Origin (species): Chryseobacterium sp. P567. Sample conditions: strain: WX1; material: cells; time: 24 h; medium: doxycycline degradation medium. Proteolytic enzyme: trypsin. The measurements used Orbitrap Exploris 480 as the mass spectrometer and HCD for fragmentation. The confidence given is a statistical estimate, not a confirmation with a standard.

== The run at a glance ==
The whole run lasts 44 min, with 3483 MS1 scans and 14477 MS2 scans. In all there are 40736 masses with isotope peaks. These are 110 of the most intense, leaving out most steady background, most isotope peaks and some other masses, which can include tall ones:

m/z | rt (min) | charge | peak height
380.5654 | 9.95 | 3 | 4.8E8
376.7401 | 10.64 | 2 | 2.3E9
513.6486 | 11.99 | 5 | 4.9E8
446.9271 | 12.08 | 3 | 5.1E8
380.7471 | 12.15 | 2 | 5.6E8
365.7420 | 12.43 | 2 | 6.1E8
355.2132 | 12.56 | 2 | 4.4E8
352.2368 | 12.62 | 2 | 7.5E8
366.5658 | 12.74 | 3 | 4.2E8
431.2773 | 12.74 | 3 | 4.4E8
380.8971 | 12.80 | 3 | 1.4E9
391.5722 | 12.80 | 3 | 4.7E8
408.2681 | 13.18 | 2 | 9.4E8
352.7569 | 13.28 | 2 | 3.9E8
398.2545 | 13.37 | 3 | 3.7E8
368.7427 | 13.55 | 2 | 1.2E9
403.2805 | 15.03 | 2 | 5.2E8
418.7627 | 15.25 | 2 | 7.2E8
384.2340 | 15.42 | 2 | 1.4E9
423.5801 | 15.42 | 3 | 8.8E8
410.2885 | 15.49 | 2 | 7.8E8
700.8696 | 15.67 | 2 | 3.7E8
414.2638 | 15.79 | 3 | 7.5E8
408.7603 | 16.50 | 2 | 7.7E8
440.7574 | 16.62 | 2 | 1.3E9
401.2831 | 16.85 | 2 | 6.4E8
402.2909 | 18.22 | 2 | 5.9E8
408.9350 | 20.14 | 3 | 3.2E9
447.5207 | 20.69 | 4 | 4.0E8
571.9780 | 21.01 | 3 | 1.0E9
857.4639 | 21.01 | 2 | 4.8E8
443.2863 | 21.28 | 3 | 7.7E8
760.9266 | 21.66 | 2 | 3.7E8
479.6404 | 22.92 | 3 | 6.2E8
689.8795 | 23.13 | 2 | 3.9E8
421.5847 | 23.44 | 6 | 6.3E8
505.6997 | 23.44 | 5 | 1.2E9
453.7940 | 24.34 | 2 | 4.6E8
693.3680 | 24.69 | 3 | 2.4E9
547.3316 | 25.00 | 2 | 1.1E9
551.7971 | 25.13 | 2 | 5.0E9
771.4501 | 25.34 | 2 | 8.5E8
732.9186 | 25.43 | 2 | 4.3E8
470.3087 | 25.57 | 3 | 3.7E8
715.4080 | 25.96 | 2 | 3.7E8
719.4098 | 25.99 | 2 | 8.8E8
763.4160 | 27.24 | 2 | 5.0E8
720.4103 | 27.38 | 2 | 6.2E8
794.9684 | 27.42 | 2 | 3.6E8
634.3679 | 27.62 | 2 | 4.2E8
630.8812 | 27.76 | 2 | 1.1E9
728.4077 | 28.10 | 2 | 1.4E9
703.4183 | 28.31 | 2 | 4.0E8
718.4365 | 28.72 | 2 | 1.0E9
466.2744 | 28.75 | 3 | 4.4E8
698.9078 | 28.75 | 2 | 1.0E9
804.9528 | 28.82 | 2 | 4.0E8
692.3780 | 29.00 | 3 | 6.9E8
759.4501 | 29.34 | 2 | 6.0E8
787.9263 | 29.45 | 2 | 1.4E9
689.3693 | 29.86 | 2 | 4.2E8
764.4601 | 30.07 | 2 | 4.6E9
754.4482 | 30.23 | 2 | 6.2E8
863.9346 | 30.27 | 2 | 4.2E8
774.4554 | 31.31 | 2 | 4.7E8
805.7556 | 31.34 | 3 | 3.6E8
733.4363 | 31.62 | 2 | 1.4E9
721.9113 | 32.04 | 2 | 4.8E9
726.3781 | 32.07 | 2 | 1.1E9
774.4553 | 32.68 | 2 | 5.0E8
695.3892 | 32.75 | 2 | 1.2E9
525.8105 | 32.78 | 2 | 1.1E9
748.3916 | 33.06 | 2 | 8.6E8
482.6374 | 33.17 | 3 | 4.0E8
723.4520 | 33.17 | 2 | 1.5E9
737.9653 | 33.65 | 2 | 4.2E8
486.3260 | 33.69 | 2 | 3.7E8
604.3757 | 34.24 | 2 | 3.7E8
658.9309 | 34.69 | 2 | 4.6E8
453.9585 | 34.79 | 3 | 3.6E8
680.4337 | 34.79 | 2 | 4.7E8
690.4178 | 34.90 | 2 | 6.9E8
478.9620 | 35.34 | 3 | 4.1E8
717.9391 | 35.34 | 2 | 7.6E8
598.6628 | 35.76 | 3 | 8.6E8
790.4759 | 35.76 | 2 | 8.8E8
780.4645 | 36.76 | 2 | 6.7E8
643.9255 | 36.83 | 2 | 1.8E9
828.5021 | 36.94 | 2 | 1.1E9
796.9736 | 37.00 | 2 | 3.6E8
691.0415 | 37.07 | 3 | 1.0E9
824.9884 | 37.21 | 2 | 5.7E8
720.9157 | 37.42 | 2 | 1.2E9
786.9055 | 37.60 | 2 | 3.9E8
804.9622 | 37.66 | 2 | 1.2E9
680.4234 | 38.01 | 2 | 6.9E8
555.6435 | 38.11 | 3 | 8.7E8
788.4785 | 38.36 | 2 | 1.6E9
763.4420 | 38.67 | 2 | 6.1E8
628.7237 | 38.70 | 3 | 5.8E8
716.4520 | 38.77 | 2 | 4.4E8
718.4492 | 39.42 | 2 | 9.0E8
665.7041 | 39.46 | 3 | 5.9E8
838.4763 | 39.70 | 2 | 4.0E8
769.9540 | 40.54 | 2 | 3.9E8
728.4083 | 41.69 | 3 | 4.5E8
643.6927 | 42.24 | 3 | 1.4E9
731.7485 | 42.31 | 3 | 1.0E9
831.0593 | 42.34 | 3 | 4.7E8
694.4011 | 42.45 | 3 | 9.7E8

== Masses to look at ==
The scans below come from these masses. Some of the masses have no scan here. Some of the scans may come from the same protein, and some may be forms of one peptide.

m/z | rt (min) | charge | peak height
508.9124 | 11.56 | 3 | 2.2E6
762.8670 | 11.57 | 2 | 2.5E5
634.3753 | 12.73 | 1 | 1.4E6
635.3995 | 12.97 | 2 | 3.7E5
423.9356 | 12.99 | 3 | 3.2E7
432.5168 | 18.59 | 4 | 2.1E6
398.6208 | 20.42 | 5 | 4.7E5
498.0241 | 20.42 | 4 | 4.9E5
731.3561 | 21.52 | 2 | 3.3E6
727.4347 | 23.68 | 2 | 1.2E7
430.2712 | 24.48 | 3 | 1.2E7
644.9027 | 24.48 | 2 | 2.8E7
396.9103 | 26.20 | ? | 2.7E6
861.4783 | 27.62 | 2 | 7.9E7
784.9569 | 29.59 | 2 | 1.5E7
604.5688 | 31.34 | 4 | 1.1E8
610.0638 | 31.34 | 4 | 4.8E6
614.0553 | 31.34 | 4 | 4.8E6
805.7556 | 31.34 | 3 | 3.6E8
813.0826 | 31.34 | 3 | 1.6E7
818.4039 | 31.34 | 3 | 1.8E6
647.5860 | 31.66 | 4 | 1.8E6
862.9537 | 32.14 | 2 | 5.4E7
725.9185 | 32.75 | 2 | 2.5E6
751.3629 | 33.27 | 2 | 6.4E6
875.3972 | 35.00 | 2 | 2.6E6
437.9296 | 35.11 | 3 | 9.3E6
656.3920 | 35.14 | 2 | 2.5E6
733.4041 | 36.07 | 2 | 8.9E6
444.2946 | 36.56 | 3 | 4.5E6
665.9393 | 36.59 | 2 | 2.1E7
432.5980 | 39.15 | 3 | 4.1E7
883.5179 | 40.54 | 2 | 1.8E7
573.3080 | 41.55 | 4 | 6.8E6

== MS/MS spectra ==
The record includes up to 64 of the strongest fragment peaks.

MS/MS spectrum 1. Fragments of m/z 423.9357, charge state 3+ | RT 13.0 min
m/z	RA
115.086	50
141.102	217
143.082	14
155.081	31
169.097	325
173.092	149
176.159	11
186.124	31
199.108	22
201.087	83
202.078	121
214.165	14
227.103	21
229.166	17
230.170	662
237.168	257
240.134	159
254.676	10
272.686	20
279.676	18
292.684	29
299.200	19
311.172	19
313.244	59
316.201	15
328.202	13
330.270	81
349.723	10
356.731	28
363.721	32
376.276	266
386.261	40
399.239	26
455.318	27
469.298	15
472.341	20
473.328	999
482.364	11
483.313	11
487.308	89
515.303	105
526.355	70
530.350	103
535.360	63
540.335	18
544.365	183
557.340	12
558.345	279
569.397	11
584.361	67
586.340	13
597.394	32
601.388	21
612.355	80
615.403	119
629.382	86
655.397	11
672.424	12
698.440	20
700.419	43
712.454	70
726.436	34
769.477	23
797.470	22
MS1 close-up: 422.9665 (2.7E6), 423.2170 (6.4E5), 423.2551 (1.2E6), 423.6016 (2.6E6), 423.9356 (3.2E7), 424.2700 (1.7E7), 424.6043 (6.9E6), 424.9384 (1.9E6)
Peak annotations:
376.276  y1
473.328  y2
237.168  y2^2
544.365  y3
272.686  y3^2
615.403  y4
712.454  y5
356.731  y5^2
535.360  y6^2
201.087  b2
558.345  b3
279.676  b3^2
655.397  b4
328.202  b4^2
726.436  b5
363.721  b5^2
797.470  b6
399.239  b6^2
455.318  y2-H2O
526.355  y3-H2O
597.394  y4-H2O
540.335  b3-H2O
173.092  a2
530.350  a3
698.440  a5
769.477  a6
115.086  internal AA-CO
141.102  internal PA-CO
143.082  internal AA
169.097  internal PA
240.134  internal PAA
469.298  internal EK[+229.1629]-H2O
487.308  internal EK[+229.1629]
584.361  internal EK[+229.1629]P
230.170  cleaved tag
Best match: AEK[+229.1629]PAAPK[+229.1629]
How sure: very high
Source protein: Uncharacterized protein (EG352_18925, A0A1Z3W825, Chryseobacterium indologenes)

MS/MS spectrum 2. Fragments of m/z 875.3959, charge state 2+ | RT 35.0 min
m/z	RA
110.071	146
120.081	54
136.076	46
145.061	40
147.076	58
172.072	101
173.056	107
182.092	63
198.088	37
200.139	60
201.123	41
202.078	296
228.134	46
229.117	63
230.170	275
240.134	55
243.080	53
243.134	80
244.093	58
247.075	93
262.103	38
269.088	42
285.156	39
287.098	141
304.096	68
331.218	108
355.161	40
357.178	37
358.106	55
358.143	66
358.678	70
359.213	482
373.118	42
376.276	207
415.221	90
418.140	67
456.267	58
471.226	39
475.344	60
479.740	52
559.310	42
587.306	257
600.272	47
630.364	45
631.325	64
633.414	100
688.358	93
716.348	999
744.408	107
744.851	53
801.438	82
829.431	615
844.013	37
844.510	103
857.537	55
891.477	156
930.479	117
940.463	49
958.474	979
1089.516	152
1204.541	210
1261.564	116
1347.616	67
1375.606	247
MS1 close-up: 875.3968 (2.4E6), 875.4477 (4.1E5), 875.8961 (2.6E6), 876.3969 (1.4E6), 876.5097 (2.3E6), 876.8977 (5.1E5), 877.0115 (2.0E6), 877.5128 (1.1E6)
Peak annotations:
147.076  y2
262.103  y3
359.213  b1
456.267  b2
587.306  b3
716.348  b4
829.431  b5
958.474  b6
1089.516  b7
1204.541  b8
1261.564  b9
1375.606  b10
244.093  y3-H2O
357.178  y4-H2O
940.463  b6-H2O
331.218  a1
559.310  a3
688.358  a4
801.438  a5
930.479  a6
1347.616  a10
145.061  internal DG-CO
172.072  internal GN
173.056  internal DG
200.139  internal NI-CO
201.123  internal ID-CO
228.134  internal NI
229.117  internal ID
243.134  internal EL
247.075  internal MD
285.156  internal GNI
287.098  internal DGN
304.096  internal MDG
358.143  internal PME
418.140  internal MDGN
471.226  internal PMEL
600.272  internal PMELE
230.170  cleaved tag
Best match: [+229.1629]-EPMELEMDGNIDGA
How sure: very high
Source protein: Rhodanese-like domain-containing protein (EU348_16500, A0A411DQU1, Chryseobacterium indologenes)

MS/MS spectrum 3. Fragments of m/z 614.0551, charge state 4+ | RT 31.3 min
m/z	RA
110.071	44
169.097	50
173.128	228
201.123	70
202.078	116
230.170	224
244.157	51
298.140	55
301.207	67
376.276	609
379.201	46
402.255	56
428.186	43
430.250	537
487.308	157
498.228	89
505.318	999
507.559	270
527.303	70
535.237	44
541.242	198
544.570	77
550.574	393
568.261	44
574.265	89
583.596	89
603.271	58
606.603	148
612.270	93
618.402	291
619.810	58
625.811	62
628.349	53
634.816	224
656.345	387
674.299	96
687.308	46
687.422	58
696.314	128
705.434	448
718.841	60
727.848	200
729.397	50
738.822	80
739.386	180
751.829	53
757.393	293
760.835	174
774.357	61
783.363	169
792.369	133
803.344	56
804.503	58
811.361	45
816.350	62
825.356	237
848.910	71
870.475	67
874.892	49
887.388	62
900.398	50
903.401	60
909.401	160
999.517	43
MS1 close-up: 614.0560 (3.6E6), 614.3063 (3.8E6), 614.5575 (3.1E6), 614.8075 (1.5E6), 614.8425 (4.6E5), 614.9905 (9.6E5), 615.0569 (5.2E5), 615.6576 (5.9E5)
Peak annotations:
376.276  y1
505.318  y2
618.402  y3
705.434  y4
804.503  y5
634.816  y9^2
727.848  y11^2
792.369  y12^2
848.910  y13^2
301.207  b1
430.250  b2
527.303  b3
656.345  b4
757.393  b5
870.475  b6
999.517  b7
487.308  y2-H2O
244.157  y2-H2O^2
687.422  y4-H2O
625.811  y9-H2O^2
718.841  y11-H2O^2
783.363  y12-H2O^2
739.386  b5-H2O
402.255  a2
628.349  a4
729.397  a5
169.097  internal PA
173.128  internal SI-CO
201.123  internal SI
298.140  internal EPA
230.170  cleaved tag
Best match: [+229.1629]-AEPETLEGEPAEEVSIEK[+229.1629] + a calcium ion in place of two protons (+37.947 Da) (site open)
How sure: high
Source protein: Uncharacterized protein (EG352_18925, A0A1Z3W825, Chryseobacterium indologenes)

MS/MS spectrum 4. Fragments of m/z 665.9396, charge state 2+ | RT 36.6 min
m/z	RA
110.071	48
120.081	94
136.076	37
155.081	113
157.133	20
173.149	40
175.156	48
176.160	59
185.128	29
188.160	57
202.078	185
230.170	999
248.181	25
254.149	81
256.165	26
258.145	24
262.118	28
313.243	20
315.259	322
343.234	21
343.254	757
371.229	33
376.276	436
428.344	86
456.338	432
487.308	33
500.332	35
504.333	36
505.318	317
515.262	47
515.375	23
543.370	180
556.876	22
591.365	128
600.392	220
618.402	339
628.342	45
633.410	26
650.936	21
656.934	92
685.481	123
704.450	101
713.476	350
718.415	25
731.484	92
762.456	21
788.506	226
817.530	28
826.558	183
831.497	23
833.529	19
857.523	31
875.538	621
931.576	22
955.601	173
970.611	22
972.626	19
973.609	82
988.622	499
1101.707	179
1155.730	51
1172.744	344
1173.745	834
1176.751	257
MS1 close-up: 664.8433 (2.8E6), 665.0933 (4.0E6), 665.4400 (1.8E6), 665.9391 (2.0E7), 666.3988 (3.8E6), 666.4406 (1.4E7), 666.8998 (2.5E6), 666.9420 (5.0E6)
Peak annotations:
376.276  y1
505.318  y2
618.402  y3
731.484  y4
788.506  y5
875.538  y6
988.622  y7
343.254  b1
456.338  b2
543.370  b3
600.392  b4
713.476  b5
826.558  b6
955.601  b7
487.308  y2-H2O
857.523  y6-H2O
970.611  y7-H2O
315.259  a1
428.344  a2
515.375  a3
685.481  a5
656.934  precursor-H2O^2
258.145  internal ISG
371.229  internal ISGI
230.170  cleaved tag
Best match: [+229.1629]-LISGIIEK[+229.1629]
How sure: very high
Source protein: TetR/AcrR family transcriptional regulator (EU348_00930, A0A411DHG6, Chryseobacterium indologenes)

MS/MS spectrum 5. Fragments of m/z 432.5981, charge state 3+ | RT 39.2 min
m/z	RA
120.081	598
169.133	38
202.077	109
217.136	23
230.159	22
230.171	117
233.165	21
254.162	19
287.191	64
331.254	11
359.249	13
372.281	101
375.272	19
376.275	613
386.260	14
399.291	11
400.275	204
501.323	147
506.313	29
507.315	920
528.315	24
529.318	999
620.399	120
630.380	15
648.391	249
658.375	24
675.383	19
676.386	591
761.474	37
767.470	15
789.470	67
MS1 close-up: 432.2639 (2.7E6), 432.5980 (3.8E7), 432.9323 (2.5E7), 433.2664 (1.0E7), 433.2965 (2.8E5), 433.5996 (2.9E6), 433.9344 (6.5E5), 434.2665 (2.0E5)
Peak annotations:
376.275  y1
507.315  y2
254.162  y2^2
620.399  y3
767.470  y4
287.191  b1
400.275  b2
529.318  b3
676.386  b4
789.470  b5
359.249  y1-NH3
658.375  b4-H2O
372.281  a2
501.323  a3
761.474  a5
648.391  precursor^2
120.081  immonium F
230.171  cleaved tag
Best match: [+229.1629]-GIEFLMK[+229.1629]
How sure: very high
Source protein: Dihydrolipoyl dehydrogenase (lpdA, A0A411DMB2, Chryseobacterium indologenes)

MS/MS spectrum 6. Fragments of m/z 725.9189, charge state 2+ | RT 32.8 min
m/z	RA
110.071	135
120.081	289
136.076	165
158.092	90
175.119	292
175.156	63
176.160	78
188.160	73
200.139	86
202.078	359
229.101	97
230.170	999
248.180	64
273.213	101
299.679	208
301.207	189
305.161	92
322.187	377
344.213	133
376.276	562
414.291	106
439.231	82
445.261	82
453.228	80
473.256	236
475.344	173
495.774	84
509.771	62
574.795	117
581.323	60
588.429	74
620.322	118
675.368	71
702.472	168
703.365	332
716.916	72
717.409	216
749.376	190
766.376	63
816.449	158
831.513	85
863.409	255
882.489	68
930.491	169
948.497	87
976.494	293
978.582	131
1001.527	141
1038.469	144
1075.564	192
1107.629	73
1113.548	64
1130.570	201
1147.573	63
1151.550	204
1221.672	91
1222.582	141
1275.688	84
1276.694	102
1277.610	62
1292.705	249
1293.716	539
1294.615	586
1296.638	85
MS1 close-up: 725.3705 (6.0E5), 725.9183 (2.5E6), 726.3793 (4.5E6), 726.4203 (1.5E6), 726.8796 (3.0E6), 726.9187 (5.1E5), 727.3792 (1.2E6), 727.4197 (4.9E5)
Peak annotations:
376.276  y1
475.344  y2
588.429  y3
702.472  y4
831.513  y5
978.582  y6
1107.629  y7
344.213  b1
473.256  b2
620.322  b3
863.409  b5
976.494  b6
1075.564  b7
445.261  a2
948.497  a6
716.916  precursor-H2O^2
717.409  precursor-NH3^2
120.081  immonium F
230.170  cleaved tag
Best match: [+229.1629]-NEFENLVK[+229.1629]
How sure: very high
Source protein: Adenosine 5'-phosphosulfate reductase (cysH, A0A411DL51, Chryseobacterium indologenes)
Another precursor seems to contribute: [+229.1629]-ALC[+57.0215]EINAEFR/2 at m/z 726.38, with y1 175.119, y2 322.187, b2 414.291, b4 703.365, b5 816.449, b6 930.491, b7 1001.527, y8 1038.469, b8 1130.570, y9 1151.550

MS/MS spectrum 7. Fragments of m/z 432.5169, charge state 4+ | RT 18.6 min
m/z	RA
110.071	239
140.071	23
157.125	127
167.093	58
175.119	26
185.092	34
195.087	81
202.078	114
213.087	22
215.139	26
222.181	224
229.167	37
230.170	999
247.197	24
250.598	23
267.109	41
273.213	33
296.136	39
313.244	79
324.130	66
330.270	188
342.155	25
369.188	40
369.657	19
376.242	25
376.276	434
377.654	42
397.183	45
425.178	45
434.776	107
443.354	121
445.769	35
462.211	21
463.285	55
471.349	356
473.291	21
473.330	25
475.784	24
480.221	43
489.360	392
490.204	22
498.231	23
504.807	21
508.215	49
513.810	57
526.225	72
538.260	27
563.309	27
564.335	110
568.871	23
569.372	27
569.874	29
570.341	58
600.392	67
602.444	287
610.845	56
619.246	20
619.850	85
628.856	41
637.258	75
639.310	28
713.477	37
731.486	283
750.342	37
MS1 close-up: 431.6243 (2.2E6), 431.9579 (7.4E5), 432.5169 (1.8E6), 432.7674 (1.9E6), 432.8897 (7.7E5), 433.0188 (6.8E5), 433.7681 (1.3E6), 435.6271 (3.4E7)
Peak annotations:
376.276  y1
489.360  y2
602.444  y3
731.486  y4
434.776  y5^2
463.285  y6^2
513.810  y7^2
564.335  y8^2
628.856  y9^2
471.349  b2
600.392  b3
563.309  b8^2
619.850  b9^2
713.477  y4-H2O
504.807  y7-H2O^2
610.845  b9-H2O^2
330.270  a1
443.354  a2
167.093  internal GH-CO
195.087  internal GH
267.109  internal HE
296.136  internal TGH
324.130  internal GHE
397.183  internal TTGH
425.178  internal TGHE
110.071  immonium H
230.170  cleaved tag
Best match: K[+229.1629]LETTGHEIIK[+229.1629]
How sure: very high
Source protein: Dihydrolipoyl dehydrogenase (lpdA, A0A411DMB2, Chryseobacterium indologenes)

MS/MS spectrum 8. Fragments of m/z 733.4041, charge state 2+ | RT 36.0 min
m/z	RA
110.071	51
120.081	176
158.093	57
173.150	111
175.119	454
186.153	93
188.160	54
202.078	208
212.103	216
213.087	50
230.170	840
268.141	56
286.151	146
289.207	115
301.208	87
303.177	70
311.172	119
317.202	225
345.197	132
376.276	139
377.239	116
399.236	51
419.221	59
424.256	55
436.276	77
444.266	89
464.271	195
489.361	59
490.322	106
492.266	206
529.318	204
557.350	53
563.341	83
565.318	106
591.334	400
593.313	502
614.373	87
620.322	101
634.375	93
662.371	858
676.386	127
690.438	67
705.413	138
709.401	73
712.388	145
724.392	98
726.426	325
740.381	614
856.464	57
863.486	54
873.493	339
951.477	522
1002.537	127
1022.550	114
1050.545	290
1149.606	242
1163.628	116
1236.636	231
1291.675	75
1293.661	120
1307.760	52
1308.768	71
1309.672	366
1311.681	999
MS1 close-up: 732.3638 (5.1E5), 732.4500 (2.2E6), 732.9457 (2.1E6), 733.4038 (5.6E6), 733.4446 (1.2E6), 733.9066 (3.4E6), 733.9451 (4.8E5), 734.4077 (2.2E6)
Peak annotations:
175.119  y1
303.177  y2
726.426  y6
873.493  y7
1002.537  y8
1149.606  y9
317.202  b1
464.271  b2
593.313  b3
740.381  b4
951.477  b6
1050.545  b7
1163.628  b8
158.093  y1-NH3
286.151  y2-NH3
399.236  y3-NH3
709.401  y6-NH3
856.464  y7-NH3
289.207  a1
436.276  a2
565.318  a3
712.388  a4
1022.550  a7
724.392  precursor-H2O^2
212.103  internal PN
311.172  internal PNV
424.256  internal PNVI
120.081  immonium F
230.170  cleaved tag
Best match: [+229.1629]-SFEFPNVIQR
How sure: very high
Source protein: Dihydrolipoyl dehydrogenase (lpdA, A0A411DMB2, Chryseobacterium indologenes)

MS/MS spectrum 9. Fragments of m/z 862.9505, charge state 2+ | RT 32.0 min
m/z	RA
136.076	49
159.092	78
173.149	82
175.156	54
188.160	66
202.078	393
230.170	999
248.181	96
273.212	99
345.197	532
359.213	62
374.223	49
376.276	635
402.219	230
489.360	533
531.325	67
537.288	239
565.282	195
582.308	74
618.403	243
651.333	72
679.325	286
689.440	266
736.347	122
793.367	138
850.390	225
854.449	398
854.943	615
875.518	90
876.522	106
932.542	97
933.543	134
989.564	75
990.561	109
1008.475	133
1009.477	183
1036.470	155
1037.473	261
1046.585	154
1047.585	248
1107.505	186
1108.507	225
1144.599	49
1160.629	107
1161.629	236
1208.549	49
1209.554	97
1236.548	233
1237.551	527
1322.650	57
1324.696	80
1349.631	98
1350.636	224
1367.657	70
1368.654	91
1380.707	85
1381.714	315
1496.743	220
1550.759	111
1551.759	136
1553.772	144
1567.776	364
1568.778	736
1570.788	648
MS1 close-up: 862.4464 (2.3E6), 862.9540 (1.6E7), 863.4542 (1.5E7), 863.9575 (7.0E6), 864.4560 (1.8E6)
Peak annotations:
376.276  y1
489.360  y2
618.403  y3
689.440  y4
875.518  y5
932.542  y6
989.564  y7
1046.585  y8
1160.629  y9
1380.707  y11
345.197  b1
402.219  b2
565.282  b3
679.325  b4
736.347  b5
793.367  b6
850.390  b7
1036.470  b8
1107.505  b9
1236.548  b10
1349.631  b11
374.223  a2
537.288  a3
651.333  a4
1008.475  a8
1208.549  a10
854.449  precursor-NH3^2
136.076  immonium Y
159.092  immonium W
230.170  cleaved tag
1108.507  b9 13C
Best match: [+229.1629]-DGYNGGGWAELK[+229.1629]
How sure: very high
Source protein: Rhodanese-like domain-containing protein (EU348_16500, A0A411DQU1, Chryseobacterium indologenes)

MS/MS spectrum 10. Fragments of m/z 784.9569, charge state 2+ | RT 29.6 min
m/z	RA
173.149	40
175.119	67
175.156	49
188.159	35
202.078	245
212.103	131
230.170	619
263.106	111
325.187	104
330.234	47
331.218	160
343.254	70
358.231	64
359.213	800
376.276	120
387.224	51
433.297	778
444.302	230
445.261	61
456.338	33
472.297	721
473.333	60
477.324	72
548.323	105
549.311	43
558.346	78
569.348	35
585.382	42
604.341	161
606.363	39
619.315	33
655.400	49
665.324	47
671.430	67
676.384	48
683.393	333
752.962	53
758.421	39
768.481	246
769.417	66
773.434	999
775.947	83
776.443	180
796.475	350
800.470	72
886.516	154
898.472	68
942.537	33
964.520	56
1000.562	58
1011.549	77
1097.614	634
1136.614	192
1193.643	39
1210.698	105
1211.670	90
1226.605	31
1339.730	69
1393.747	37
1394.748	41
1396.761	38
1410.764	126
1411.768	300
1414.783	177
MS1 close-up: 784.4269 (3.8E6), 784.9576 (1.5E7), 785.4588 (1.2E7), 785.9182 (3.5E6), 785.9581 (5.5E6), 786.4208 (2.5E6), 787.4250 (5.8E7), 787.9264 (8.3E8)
Peak annotations:
376.276  y1
433.297  y2
548.323  y3
676.384  y4
773.434  y5
387.224  y5^2
886.516  y6
1000.562  y7
1097.614  y8
549.311  y8^2
1210.698  y9
359.213  b1
472.297  b2
569.348  b3
683.393  b4
796.475  b5
1136.614  b8
1193.643  b9
331.218  a1
444.302  a2
655.400  a4
768.481  a5
775.947  precursor-H2O^2
776.443  precursor-NH3^2
212.103  internal PN
325.187  internal LPN
665.324  internal PNLPQD
230.170  cleaved tag
Best match: [+229.1629]-ELPNLPQDGK[+229.1629]
How sure: very high
Source protein: Dihydrolipoyl dehydrogenase (lpdA, A0A411DMB2, Chryseobacterium indologenes)

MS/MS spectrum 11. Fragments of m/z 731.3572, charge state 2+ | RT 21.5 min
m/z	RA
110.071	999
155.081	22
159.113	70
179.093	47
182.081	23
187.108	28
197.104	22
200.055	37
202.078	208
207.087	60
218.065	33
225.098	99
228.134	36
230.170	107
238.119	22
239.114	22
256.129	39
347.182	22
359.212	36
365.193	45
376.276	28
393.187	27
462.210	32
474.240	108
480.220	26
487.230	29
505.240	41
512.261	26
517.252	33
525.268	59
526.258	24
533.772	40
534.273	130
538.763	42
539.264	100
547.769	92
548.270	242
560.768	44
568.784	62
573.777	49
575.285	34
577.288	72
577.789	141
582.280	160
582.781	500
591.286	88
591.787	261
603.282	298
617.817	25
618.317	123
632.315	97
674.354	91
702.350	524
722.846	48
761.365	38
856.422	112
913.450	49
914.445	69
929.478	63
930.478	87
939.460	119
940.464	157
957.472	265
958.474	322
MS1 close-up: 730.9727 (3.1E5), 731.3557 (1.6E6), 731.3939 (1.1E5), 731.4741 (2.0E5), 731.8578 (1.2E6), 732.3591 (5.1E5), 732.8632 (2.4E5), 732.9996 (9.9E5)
Peak annotations:
182.081  y1
505.240  y4
359.212  b1
474.240  b2
603.282  b3
702.350  b4
856.422  b6
957.472  b7
547.769  b8^2
591.286  b9^2
487.230  y4-H2O
939.460  b7-H2O
538.763  b8-H2O^2
582.280  b9-H2O^2
575.285  a3
674.354  a4
929.478  a7
722.846  precursor-NH3^2
155.081  internal PG
159.113  internal SV-CO
187.108  internal SV
197.104  internal HS-CO
207.087  internal HS-H2O
225.098  internal HS
238.119  internal PGT-H2O
239.114  internal TH
256.129  internal PGT
393.187  internal PGTH
480.220  internal PGTHS
110.071  immonium H
230.170  cleaved tag
Best match: [+229.1629]-EDEVPGTHSVY
How sure: very high
Source protein: 4-hydroxy-tetrahydrodipicolinate reductase (dapB, A0A411DQU4, Chryseobacterium indologenes)

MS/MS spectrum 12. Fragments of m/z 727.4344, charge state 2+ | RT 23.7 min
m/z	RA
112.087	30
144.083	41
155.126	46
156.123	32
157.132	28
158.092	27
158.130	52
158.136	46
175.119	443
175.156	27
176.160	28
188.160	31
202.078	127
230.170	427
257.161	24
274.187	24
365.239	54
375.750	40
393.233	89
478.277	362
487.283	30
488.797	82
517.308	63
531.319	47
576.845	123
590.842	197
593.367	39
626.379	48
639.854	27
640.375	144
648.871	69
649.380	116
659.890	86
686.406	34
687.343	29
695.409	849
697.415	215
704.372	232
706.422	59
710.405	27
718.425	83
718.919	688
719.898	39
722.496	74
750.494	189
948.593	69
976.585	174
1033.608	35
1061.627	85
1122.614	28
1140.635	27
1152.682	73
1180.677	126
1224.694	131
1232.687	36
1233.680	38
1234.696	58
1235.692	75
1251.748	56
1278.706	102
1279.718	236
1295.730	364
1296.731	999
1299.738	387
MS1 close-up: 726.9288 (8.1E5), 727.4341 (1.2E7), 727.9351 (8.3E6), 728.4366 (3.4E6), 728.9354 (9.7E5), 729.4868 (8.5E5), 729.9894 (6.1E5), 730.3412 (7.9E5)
Peak annotations:
175.119  y1
274.187  y2
478.277  y4
704.372  y6
1061.627  y7
531.319  y7^2
393.233  b1
750.494  b2
976.585  b4
488.797  b4^2
1033.608  b5
517.308  b5^2
1180.677  b6
590.842  b6^2
640.375  b7^2
158.092  y1-NH3
257.161  y2-NH3
687.343  y6-NH3
365.239  a1
722.496  a2
948.593  a4
1152.682  a6
718.425  precursor-H2O^2
718.919  precursor-NH3^2
112.087  immonium R-NH3
230.170  cleaved tag
Best match: [+229.1629]-YK[+229.1629]PEGFVR
How sure: very high
Source protein: SRPBCC domain-containing protein (AOB46_20345, A0A0N0ZUK7, Chryseobacterium indologenes)

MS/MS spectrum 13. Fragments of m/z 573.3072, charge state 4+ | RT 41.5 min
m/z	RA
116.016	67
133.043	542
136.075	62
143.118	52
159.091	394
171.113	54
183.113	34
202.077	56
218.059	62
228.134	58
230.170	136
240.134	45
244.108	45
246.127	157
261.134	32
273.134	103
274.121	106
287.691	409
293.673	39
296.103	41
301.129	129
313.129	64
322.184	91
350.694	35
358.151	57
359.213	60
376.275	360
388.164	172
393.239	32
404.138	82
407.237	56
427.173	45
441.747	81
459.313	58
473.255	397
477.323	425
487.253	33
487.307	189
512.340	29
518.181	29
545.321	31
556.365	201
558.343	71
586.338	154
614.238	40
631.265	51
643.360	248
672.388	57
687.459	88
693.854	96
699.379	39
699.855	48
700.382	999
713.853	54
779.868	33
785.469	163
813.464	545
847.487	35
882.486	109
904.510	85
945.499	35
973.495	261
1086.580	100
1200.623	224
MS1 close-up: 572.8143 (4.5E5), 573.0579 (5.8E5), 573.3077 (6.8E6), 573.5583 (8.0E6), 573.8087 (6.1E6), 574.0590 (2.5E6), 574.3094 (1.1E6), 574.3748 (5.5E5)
Peak annotations:
376.275  y1
477.323  y2
287.691  y3^2
687.459  y4
847.487  y5
904.510  y6
359.213  b1
473.255  b2
586.338  b3
643.360  b4
700.382  b5
813.464  b6
973.495  b7
1086.580  b8
1200.623  b9
459.313  y2-H2O
556.365  y3-H2O
558.343  a3
672.388  a5
785.469  a6
945.499  a7
143.118  internal LG-CO
171.113  internal LG
218.059  internal GC[+57.0215]
228.134  internal NL
244.108  internal WG
246.127  internal IC[+57.0215]-CO
273.134  internal NW-CO
274.121  internal IC[+57.0215]
301.129  internal NW
358.151  internal NWG
388.164  internal C[+57.0215]LN
404.138  internal WGC[+57.0215]
518.181  internal NWGC[+57.0215]
133.043  immonium C(cam)
159.091  immonium W
230.170  cleaved tag
Best match: [+229.1629]-ENLGGIC[+57.0215]LNWGC[+57.0215]IPTK[+229.1629]
How sure: very high
Source protein: Dihydrolipoyl dehydrogenase (lpdA, A0A411DMB2, Chryseobacterium indologenes)

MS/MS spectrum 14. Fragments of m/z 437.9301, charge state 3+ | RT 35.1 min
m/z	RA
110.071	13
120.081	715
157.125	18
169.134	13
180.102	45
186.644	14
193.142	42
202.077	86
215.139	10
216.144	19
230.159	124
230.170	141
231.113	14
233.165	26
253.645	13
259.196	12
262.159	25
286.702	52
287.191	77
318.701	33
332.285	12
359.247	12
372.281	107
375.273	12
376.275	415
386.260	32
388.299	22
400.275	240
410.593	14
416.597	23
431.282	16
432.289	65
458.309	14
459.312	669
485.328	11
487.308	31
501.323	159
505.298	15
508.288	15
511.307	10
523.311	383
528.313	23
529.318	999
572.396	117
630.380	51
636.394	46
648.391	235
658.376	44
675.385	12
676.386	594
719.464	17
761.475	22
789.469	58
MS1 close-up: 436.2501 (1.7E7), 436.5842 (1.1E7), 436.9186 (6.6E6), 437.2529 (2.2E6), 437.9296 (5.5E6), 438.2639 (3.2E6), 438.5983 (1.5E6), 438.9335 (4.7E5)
Compared with scan 5, this peptide measures about 16.00 Da heavier. The peaks in common include that scan's b1, b2, b3, b4, b5 and y1. Moved by the same mass, divided by the ion's charge: scan 5's y2 to 523.311, y2^2 to 262.159, y3 to 636.394.
Peak annotations:
376.275  y1
523.311  y2
262.159  y2^2
636.394  y3
318.701  y3^2
287.191  b1
400.275  b2
529.318  b3
676.386  b4
789.469  b5
359.247  y1-NH3
459.312  y2-CH4SO
505.298  y2-H2O
230.159  y2-CH4SO^2
253.645  y2-NH3^2
572.396  y3-CH4SO
286.702  y3-CH4SO^2
719.464  y4-CH4SO
511.307  b3-H2O
658.376  b4-H2O
259.196  a1
372.281  a2
501.323  a3
648.391  a4
761.475  a5
416.597  precursor-CH4SO^3
120.081  immonium F
230.170  cleaved tag
Best match: [+229.1629]-GIEFLM[+15.9949]K[+229.1629]
How sure: very high
Source protein: Dihydrolipoyl dehydrogenase (lpdA, A0A411DMB2, Chryseobacterium indologenes)

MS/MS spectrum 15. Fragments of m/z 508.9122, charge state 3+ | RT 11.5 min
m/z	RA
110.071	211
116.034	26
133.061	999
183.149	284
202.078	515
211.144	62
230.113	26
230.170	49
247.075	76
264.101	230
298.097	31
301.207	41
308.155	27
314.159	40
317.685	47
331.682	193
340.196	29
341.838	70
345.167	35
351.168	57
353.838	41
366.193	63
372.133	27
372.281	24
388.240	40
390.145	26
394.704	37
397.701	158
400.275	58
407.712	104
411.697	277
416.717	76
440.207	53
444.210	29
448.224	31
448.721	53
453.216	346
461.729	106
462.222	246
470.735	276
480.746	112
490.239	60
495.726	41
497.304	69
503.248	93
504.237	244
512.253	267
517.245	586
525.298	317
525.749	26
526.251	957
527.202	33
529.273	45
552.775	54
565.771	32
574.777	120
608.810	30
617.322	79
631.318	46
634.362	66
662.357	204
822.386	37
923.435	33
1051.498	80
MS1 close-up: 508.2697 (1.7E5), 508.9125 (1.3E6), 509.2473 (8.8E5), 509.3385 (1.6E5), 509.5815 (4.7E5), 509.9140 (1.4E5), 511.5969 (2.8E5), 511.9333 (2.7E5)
Peak annotations:
133.061  y1
264.101  y2
388.240  b2
525.298  b3
662.357  b4
331.682  b4^2
822.386  b5
411.697  b5^2
923.435  b6
462.222  b6^2
1051.498  b7
526.251  b7^2
574.777  b8^2
631.318  b9^2
116.034  y1-NH3
247.075  y2-NH3
453.216  b6-H2O^2
517.245  b7-H2O^2
565.771  b8-H2O^2
497.304  a3
634.362  a4
183.149  internal PI-CO
211.144  internal PI
230.113  internal TQ
298.097  internal HC[+57.0215]
372.133  internal C[+57.0215]TQ-H2O
390.145  internal C[+57.0215]TQ
527.202  internal HC[+57.0215]TQ
110.071  immonium H
230.170  cleaved tag
Best match: [+229.1629]-TGHHC[+57.0215]TQPIMN
How sure: very high
Source protein: Cysteine desulfurase (AOB46_08555, A0A0N0IWV9, Chryseobacterium indologenes)

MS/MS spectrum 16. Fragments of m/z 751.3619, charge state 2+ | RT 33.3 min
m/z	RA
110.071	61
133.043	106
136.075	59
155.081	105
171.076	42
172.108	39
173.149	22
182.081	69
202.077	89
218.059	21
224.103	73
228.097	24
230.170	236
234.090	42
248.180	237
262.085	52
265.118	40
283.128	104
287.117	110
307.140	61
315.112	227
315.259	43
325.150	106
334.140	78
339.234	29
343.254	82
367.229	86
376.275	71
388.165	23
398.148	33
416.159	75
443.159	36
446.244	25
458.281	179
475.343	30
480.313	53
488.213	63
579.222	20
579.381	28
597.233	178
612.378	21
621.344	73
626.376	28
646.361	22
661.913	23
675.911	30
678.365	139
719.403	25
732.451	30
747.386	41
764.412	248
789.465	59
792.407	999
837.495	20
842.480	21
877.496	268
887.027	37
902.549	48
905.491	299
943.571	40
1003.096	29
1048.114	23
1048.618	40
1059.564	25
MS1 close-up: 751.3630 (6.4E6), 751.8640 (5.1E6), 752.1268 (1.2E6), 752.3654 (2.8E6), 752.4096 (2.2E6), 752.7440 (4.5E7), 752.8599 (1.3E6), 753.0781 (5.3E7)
Peak annotations:
182.081  y1
283.128  y2
443.159  y3
597.233  y5
343.254  b1
458.281  b2
621.344  b3
678.365  b4
792.407  b5
905.491  b6
1059.564  b8
265.118  y2-H2O
579.222  y5-H2O
315.259  a1
764.412  a5
877.496  a6
155.081  internal PG
218.059  internal GC[+57.0215]
234.090  internal C[+57.0215]T-CO
262.085  internal C[+57.0215]T
315.112  internal PGC[+57.0215]
416.159  internal PGC[+57.0215]T
133.043  immonium C(cam)
136.075  immonium Y
230.170  cleaved tag
Best match: [+229.1629]-IDYGNIPGC[+57.0215]TY
How sure: very high
Source protein: Dihydrolipoyl dehydrogenase (lpdA, A0A411DMB2, Chryseobacterium indologenes)

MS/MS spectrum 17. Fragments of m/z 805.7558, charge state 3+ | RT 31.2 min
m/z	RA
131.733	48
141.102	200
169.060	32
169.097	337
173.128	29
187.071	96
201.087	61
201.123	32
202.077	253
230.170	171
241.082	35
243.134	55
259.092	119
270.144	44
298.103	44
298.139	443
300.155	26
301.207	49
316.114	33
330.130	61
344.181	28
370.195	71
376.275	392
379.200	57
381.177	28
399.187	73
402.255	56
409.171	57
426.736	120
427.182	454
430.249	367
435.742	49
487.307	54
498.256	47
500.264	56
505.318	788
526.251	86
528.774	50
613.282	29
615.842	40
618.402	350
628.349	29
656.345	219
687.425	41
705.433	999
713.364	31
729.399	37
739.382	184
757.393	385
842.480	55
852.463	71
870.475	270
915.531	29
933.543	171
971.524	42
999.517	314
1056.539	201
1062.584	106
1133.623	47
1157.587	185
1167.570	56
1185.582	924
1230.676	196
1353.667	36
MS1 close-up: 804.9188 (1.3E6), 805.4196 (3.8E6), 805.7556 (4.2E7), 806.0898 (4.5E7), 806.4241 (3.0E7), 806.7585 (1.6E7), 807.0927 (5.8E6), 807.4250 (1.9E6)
Against scan 3, the neutral mass is about 37.95 Da lighter. Shared peaks include scan 3's b4, b5, b6, b7, y1, y2, y3 and y4. Shifted by that mass, divided by the ion's charge: that scan's y9^2 to 615.842.
Peak annotations:
376.275  y1
505.318  y2
618.402  y3
705.433  y4
933.543  y6
1062.584  y7
1133.623  y8
1230.676  y9
615.842  y9^2
301.207  b1
430.249  b2
656.345  b4
757.393  b5
870.475  b6
999.517  b7
1056.539  b8
1185.582  b9
1353.667  b11
487.307  y2-H2O
687.425  y4-H2O
915.531  y6-H2O
739.382  b5-H2O
852.463  b6-H2O
1167.570  b9-H2O
402.255  a2
628.349  a4
729.399  a5
842.480  a6
971.524  a7
1157.587  a9
141.102  internal PA-CO
169.060  internal EG-H2O
169.097  internal PA
173.128  internal SI-CO
187.071  internal EG
201.087  internal AE
201.123  internal SI
241.082  internal EE-H2O
243.134  internal LE
259.092  internal EE
298.103  internal EGE-H2O
298.139  internal EPA
300.155  internal LEG
316.114  internal EGE
330.130  internal AEE
344.181  internal ETL
427.182  internal EPAE
526.251  internal PAEEV
613.282  internal PAEEVS
230.170  cleaved tag
Best match: [+229.1629]-AEPETLEGEPAEEVSIEK[+229.1629]
How sure: very high
Source protein: Uncharacterized protein (EG352_18925, A0A1Z3W825, Chryseobacterium indologenes)

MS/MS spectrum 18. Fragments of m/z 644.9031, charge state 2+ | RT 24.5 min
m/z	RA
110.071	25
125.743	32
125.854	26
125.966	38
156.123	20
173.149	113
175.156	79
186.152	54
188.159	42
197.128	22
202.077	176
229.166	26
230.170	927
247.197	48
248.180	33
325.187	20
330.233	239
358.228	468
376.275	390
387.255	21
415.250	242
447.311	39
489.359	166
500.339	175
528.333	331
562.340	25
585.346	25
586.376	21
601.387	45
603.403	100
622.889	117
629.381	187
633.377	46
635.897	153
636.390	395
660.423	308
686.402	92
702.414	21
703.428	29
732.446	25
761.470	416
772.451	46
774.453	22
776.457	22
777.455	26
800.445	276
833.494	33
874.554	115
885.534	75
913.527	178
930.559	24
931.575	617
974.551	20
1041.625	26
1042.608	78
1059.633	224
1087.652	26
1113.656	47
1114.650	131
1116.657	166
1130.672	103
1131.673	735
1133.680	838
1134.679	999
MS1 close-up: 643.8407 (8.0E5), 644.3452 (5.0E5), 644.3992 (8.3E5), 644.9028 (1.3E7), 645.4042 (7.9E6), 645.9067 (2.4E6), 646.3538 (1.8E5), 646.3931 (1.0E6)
Peak annotations:
376.275  y1
489.359  y2
603.403  y3
660.423  y4
761.470  y5
874.554  y6
931.575  y7
358.228  b1
415.250  b2
528.333  b3
629.381  b4
686.402  b5
800.445  b6
913.527  b7
586.376  y3-NH3
330.233  a1
387.255  a2
500.339  a3
601.387  a4
772.451  a6
885.534  a7
635.897  precursor-H2O^2
636.390  precursor-NH3^2
230.170  cleaved tag
Best match: [+229.1629]-QGLTGNLK[+229.1629]
How sure: very high
Source protein: Carboxypeptidase regulatory-like domain-containing protein (EU348_19795, A0A411DSG3, Chryseobacterium indologenes)

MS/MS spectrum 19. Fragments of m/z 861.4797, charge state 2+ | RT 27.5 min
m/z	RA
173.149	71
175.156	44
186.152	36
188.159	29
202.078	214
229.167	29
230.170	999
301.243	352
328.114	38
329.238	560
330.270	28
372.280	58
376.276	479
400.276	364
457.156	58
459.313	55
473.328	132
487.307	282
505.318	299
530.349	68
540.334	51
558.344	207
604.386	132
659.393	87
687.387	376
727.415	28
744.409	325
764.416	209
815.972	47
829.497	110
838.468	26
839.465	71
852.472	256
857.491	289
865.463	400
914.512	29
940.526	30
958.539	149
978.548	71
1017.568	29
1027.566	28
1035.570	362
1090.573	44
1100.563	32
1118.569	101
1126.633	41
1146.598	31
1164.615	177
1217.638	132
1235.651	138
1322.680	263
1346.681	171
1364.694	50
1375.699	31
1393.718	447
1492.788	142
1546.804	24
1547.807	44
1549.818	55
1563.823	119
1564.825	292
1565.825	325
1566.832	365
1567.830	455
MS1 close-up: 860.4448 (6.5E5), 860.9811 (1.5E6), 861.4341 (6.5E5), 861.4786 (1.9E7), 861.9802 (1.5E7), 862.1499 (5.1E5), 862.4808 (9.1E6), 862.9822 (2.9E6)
Peak annotations:
376.276  y1
505.318  y2
604.386  y3
764.416  y4
865.463  y5
978.548  y6
1035.570  y7
1164.615  y8
1235.651  y9
1322.680  y10
1393.718  y11
329.238  b1
400.276  b2
487.307  b3
558.344  b4
687.387  b5
744.409  b6
857.491  b7
958.539  b8
1118.569  b9
1217.638  b10
1346.681  b11
1017.568  y7-H2O
1146.598  y8-H2O
1375.699  y11-H2O
540.334  b4-H2O
940.526  b8-H2O
1100.563  b9-H2O
301.243  a1
372.280  a2
459.313  a3
530.349  a4
659.393  a5
829.497  a7
1090.573  a9
852.472  precursor-H2O^2
230.170  cleaved tag
Best match: [+229.1629]-VASAEGITC[+57.0215]VEK[+229.1629]
How sure: very high
Source protein: Dihydrolipoyl dehydrogenase (lpdA, A0A411DMB2, Chryseobacterium indologenes)

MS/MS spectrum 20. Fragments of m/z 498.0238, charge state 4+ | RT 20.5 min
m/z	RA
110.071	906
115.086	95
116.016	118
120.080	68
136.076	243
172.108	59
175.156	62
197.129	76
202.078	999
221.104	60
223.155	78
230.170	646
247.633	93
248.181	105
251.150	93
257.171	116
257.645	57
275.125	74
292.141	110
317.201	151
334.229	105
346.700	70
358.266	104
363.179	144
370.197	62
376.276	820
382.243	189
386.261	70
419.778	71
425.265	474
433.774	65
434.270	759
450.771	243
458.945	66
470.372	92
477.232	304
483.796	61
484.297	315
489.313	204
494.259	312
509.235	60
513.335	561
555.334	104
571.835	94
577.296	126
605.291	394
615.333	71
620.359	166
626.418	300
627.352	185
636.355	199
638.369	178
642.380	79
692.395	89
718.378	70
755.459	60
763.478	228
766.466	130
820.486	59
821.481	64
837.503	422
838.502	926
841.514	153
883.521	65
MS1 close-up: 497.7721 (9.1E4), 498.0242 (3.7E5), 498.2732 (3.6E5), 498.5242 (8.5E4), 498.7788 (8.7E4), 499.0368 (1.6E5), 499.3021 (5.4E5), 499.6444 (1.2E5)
Peak annotations:
376.276  y1
513.335  y2
257.171  y2^2
626.418  y3
763.478  y4
382.243  y4^2
450.771  y5^2
571.835  y7^2
636.355  y8^2
317.201  b1
477.232  b2
605.291  b3
718.378  b4
358.266  y1-H2O
627.352  y8-H2O^2
577.296  a3
509.235  internal EEIH
110.071  immonium H
230.170  cleaved tag
Best match: [+229.1629]-SC[+57.0215]QLEEIHHIHK[+229.1629]
How sure: very high
Source protein: 4-hydroxy-tetrahydrodipicolinate reductase (dapB, A0A411DQU4, Chryseobacterium indologenes)

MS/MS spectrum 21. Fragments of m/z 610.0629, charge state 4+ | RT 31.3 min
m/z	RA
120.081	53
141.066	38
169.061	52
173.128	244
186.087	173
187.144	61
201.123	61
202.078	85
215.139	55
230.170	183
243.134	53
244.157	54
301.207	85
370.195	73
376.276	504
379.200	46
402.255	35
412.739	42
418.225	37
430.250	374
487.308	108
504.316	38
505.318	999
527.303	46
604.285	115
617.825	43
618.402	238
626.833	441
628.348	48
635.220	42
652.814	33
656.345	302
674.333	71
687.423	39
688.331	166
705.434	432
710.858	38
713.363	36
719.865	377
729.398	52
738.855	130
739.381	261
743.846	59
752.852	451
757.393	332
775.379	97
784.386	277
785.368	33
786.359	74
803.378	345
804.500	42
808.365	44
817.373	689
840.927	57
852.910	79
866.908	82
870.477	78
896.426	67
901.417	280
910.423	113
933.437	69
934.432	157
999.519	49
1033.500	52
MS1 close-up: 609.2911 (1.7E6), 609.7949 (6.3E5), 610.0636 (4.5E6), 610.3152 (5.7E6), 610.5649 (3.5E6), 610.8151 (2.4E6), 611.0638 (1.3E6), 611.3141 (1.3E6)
Relative to scan 17, the neutral mass is about 21.98 Da heavier. Shared peaks include that scan's b4, b5, b6, b7, y1, y2, y3 and y4.
Peak annotations:
376.276  y1
505.318  y2
618.402  y3
705.434  y4
804.500  y5
719.865  y11^2
784.386  y12^2
840.927  y13^2
301.207  b1
430.250  b2
527.303  b3
656.345  b4
757.393  b5
870.477  b6
999.519  b7
487.308  y2-H2O
244.157  y2-H2O^2
687.423  y4-H2O
710.858  y11-H2O^2
775.379  y12-H2O^2
739.381  b5-H2O
402.255  a2
628.348  a4
729.398  a5
173.128  internal SI-CO
187.144  internal TL-CO
201.123  internal SI
215.139  internal TL
243.134  internal LE
230.170  cleaved tag
Best match: [+229.1629]-AEPETLEGEPAEEVSIEK[+229.1629], carrying a sodium ion in place of a proton (+21.982 Da) at an undetermined site
How sure: high
Source protein: Uncharacterized protein (EG352_18925, A0A1Z3W825, Chryseobacterium indologenes)

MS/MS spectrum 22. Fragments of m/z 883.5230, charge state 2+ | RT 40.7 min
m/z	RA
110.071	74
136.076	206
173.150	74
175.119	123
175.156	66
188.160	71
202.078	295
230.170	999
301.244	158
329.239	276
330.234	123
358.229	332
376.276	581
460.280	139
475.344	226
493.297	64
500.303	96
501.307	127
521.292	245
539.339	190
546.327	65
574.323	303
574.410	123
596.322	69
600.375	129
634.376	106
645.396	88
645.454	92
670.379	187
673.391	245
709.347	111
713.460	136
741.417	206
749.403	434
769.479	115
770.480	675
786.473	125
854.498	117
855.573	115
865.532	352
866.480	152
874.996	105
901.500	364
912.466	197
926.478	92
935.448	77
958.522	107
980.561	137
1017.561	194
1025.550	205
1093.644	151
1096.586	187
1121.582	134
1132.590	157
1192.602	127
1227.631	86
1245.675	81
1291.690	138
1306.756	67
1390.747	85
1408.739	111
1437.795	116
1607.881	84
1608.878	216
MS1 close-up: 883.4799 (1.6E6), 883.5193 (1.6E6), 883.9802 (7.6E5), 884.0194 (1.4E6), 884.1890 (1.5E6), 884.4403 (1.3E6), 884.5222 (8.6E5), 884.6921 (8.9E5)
Peak annotations:
376.276  y1
475.344  y2
574.410  y3
645.454  y4
865.532  y6
980.561  y7
1093.644  y8
1306.756  y10
1437.795  y11
329.239  b1
460.280  b2
574.323  b3
673.391  b4
786.473  b5
901.500  b6
958.522  b7
1121.582  b8
1291.690  b10
1390.747  b11
301.244  a1
546.327  a3
645.396  a4
874.996  precursor-NH3^2
136.076  immonium Y
230.170  cleaved tag
Best match: [+229.1629]-VMNVLDGYAVVK[+229.1629]
How sure: high
Source protein: 3-deoxy-D-manno-octulosonate 8-phosphate phosphatase (AOB46_14215, A0A0N0IVJ8, Chryseobacterium indologenes)

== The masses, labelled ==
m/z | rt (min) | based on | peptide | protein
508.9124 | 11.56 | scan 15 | [+229.1629]-TGHHC[+57.0215]TQPIMN | Cysteine desulfurase (A0A0N0IWV9)
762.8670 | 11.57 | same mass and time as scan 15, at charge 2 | [+229.1629]-TGHHC[+57.0215]TQPIMN | Cysteine desulfurase (A0A0N0IWV9)
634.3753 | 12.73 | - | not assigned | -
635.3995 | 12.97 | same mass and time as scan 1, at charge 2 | AEK[+229.1629]PAAPK[+229.1629] | Uncharacterized protein (A0A1Z3W825)
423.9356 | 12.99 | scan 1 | AEK[+229.1629]PAAPK[+229.1629] | Uncharacterized protein (A0A1Z3W825)
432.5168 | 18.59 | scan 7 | K[+229.1629]LETTGHEIIK[+229.1629] | lpdA
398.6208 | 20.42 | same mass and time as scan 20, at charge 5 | [+229.1629]-SC[+57.0215]QLEEIHHIHK[+229.1629] | dapB
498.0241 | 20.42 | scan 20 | [+229.1629]-SC[+57.0215]QLEEIHHIHK[+229.1629] | dapB
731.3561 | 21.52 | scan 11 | [+229.1629]-EDEVPGTHSVY | dapB
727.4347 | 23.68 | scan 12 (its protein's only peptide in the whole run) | [+229.1629]-YK[+229.1629]PEGFVR | SRPBCC domain-containing protein (A0A0N0ZUK7) (rests on one peptide)
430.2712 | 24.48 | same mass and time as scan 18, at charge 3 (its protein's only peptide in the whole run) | [+229.1629]-QGLTGNLK[+229.1629] | Carboxypeptidase regulatory-like domain-containing protein (A0A411DSG3) (rests on one peptide)
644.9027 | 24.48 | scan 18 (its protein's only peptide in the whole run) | [+229.1629]-QGLTGNLK[+229.1629] | Carboxypeptidase regulatory-like domain-containing protein (A0A411DSG3) (rests on one peptide)
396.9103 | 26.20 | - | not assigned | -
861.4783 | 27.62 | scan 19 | [+229.1629]-VASAEGITC[+57.0215]VEK[+229.1629] | lpdA
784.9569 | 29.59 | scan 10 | [+229.1629]-ELPNLPQDGK[+229.1629] | lpdA
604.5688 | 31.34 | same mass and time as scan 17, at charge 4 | [+229.1629]-AEPETLEGEPAEEVSIEK[+229.1629] | Uncharacterized protein (A0A1Z3W825)
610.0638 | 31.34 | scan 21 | [+229.1629]-AEPETLEGEPAEEVSIEK[+229.1629] with a sodium ion in place of a proton (+21.982 Da) (unlocalised) | Uncharacterized protein (A0A1Z3W825)
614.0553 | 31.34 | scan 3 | [+229.1629]-AEPETLEGEPAEEVSIEK[+229.1629] with a calcium ion in place of two protons (+37.947 Da) (unlocalised) | Uncharacterized protein (A0A1Z3W825)
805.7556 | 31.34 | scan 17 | [+229.1629]-AEPETLEGEPAEEVSIEK[+229.1629] | Uncharacterized protein (A0A1Z3W825)
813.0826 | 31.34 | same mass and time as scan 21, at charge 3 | [+229.1629]-AEPETLEGEPAEEVSIEK[+229.1629] plus a sodium ion in place of a proton (+21.982 Da), site not determined | Uncharacterized protein (A0A1Z3W825)
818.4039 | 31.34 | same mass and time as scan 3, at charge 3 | [+229.1629]-AEPETLEGEPAEEVSIEK[+229.1629] plus a calcium ion in place of two protons (+37.947 Da), site not determined | Uncharacterized protein (A0A1Z3W825)
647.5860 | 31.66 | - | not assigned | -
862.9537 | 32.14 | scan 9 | [+229.1629]-DGYNGGGWAELK[+229.1629] | Rhodanese-like domain-containing protein (A0A411DQU1)
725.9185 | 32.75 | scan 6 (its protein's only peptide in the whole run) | [+229.1629]-NEFENLVK[+229.1629] | cysH (rests on one peptide)
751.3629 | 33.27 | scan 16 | [+229.1629]-IDYGNIPGC[+57.0215]TY | lpdA
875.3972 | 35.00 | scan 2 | [+229.1629]-EPMELEMDGNIDGA | Rhodanese-like domain-containing protein (A0A411DQU1)
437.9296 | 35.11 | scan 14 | [+229.1629]-GIEFLM[+15.9949]K[+229.1629] | lpdA
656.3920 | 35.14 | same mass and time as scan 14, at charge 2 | [+229.1629]-GIEFLM[+15.9949]K[+229.1629] | lpdA
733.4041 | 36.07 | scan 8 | [+229.1629]-SFEFPNVIQR | lpdA
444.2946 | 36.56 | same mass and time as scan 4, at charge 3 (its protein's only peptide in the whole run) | [+229.1629]-LISGIIEK[+229.1629] | TetR/AcrR family transcriptional regulator (A0A411DHG6) (rests on one peptide)
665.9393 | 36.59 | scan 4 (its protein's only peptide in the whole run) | [+229.1629]-LISGIIEK[+229.1629] | TetR/AcrR family transcriptional regulator (A0A411DHG6) (rests on one peptide)
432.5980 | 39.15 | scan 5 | [+229.1629]-GIEFLMK[+229.1629] | lpdA
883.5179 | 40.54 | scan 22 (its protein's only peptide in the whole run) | [+229.1629]-VMNVLDGYAVVK[+229.1629] | 3-deoxy-D-manno-octulosonate 8-phosphate phosphatase (A0A0N0IVJ8) (rests on one peptide)
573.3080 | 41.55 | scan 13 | [+229.1629]-ENLGGIC[+57.0215]LNWGC[+57.0215]IPTK[+229.1629] | lpdA

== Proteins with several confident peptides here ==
- Scans 1, 3, 17 and 21: 2 peptides of Uncharacterized protein (EG352_18925, A0A1Z3W825, Chryseobacterium indologenes). These scans cover residues 133-150 and 159-166 of its 185 residues.
- Scans 2 and 9: 2 peptides of Rhodanese-like domain-containing protein (EU348_16500, A0A411DQU1, Chryseobacterium indologenes). These scans cover residues 19-32 and 78-89 of its 99 residues.
- Scans 5, 7, 8, 10, 13, 14, 16 and 19: 7 peptides of Dihydrolipoyl dehydrogenase (lpdA, A0A411DMB2, Chryseobacterium indologenes). These scans cover residues 34-49, 75-84, 95-101, 147-156, 318-329, 338-348 and 426-436 of its 462 residues.
- Scans 11 and 20: 2 peptides of 4-hydroxy-tetrahydrodipicolinate reductase (dapB, A0A411DQU4, Chryseobacterium indologenes). These scans cover residues 124-135 and 177-187 of its 233 residues.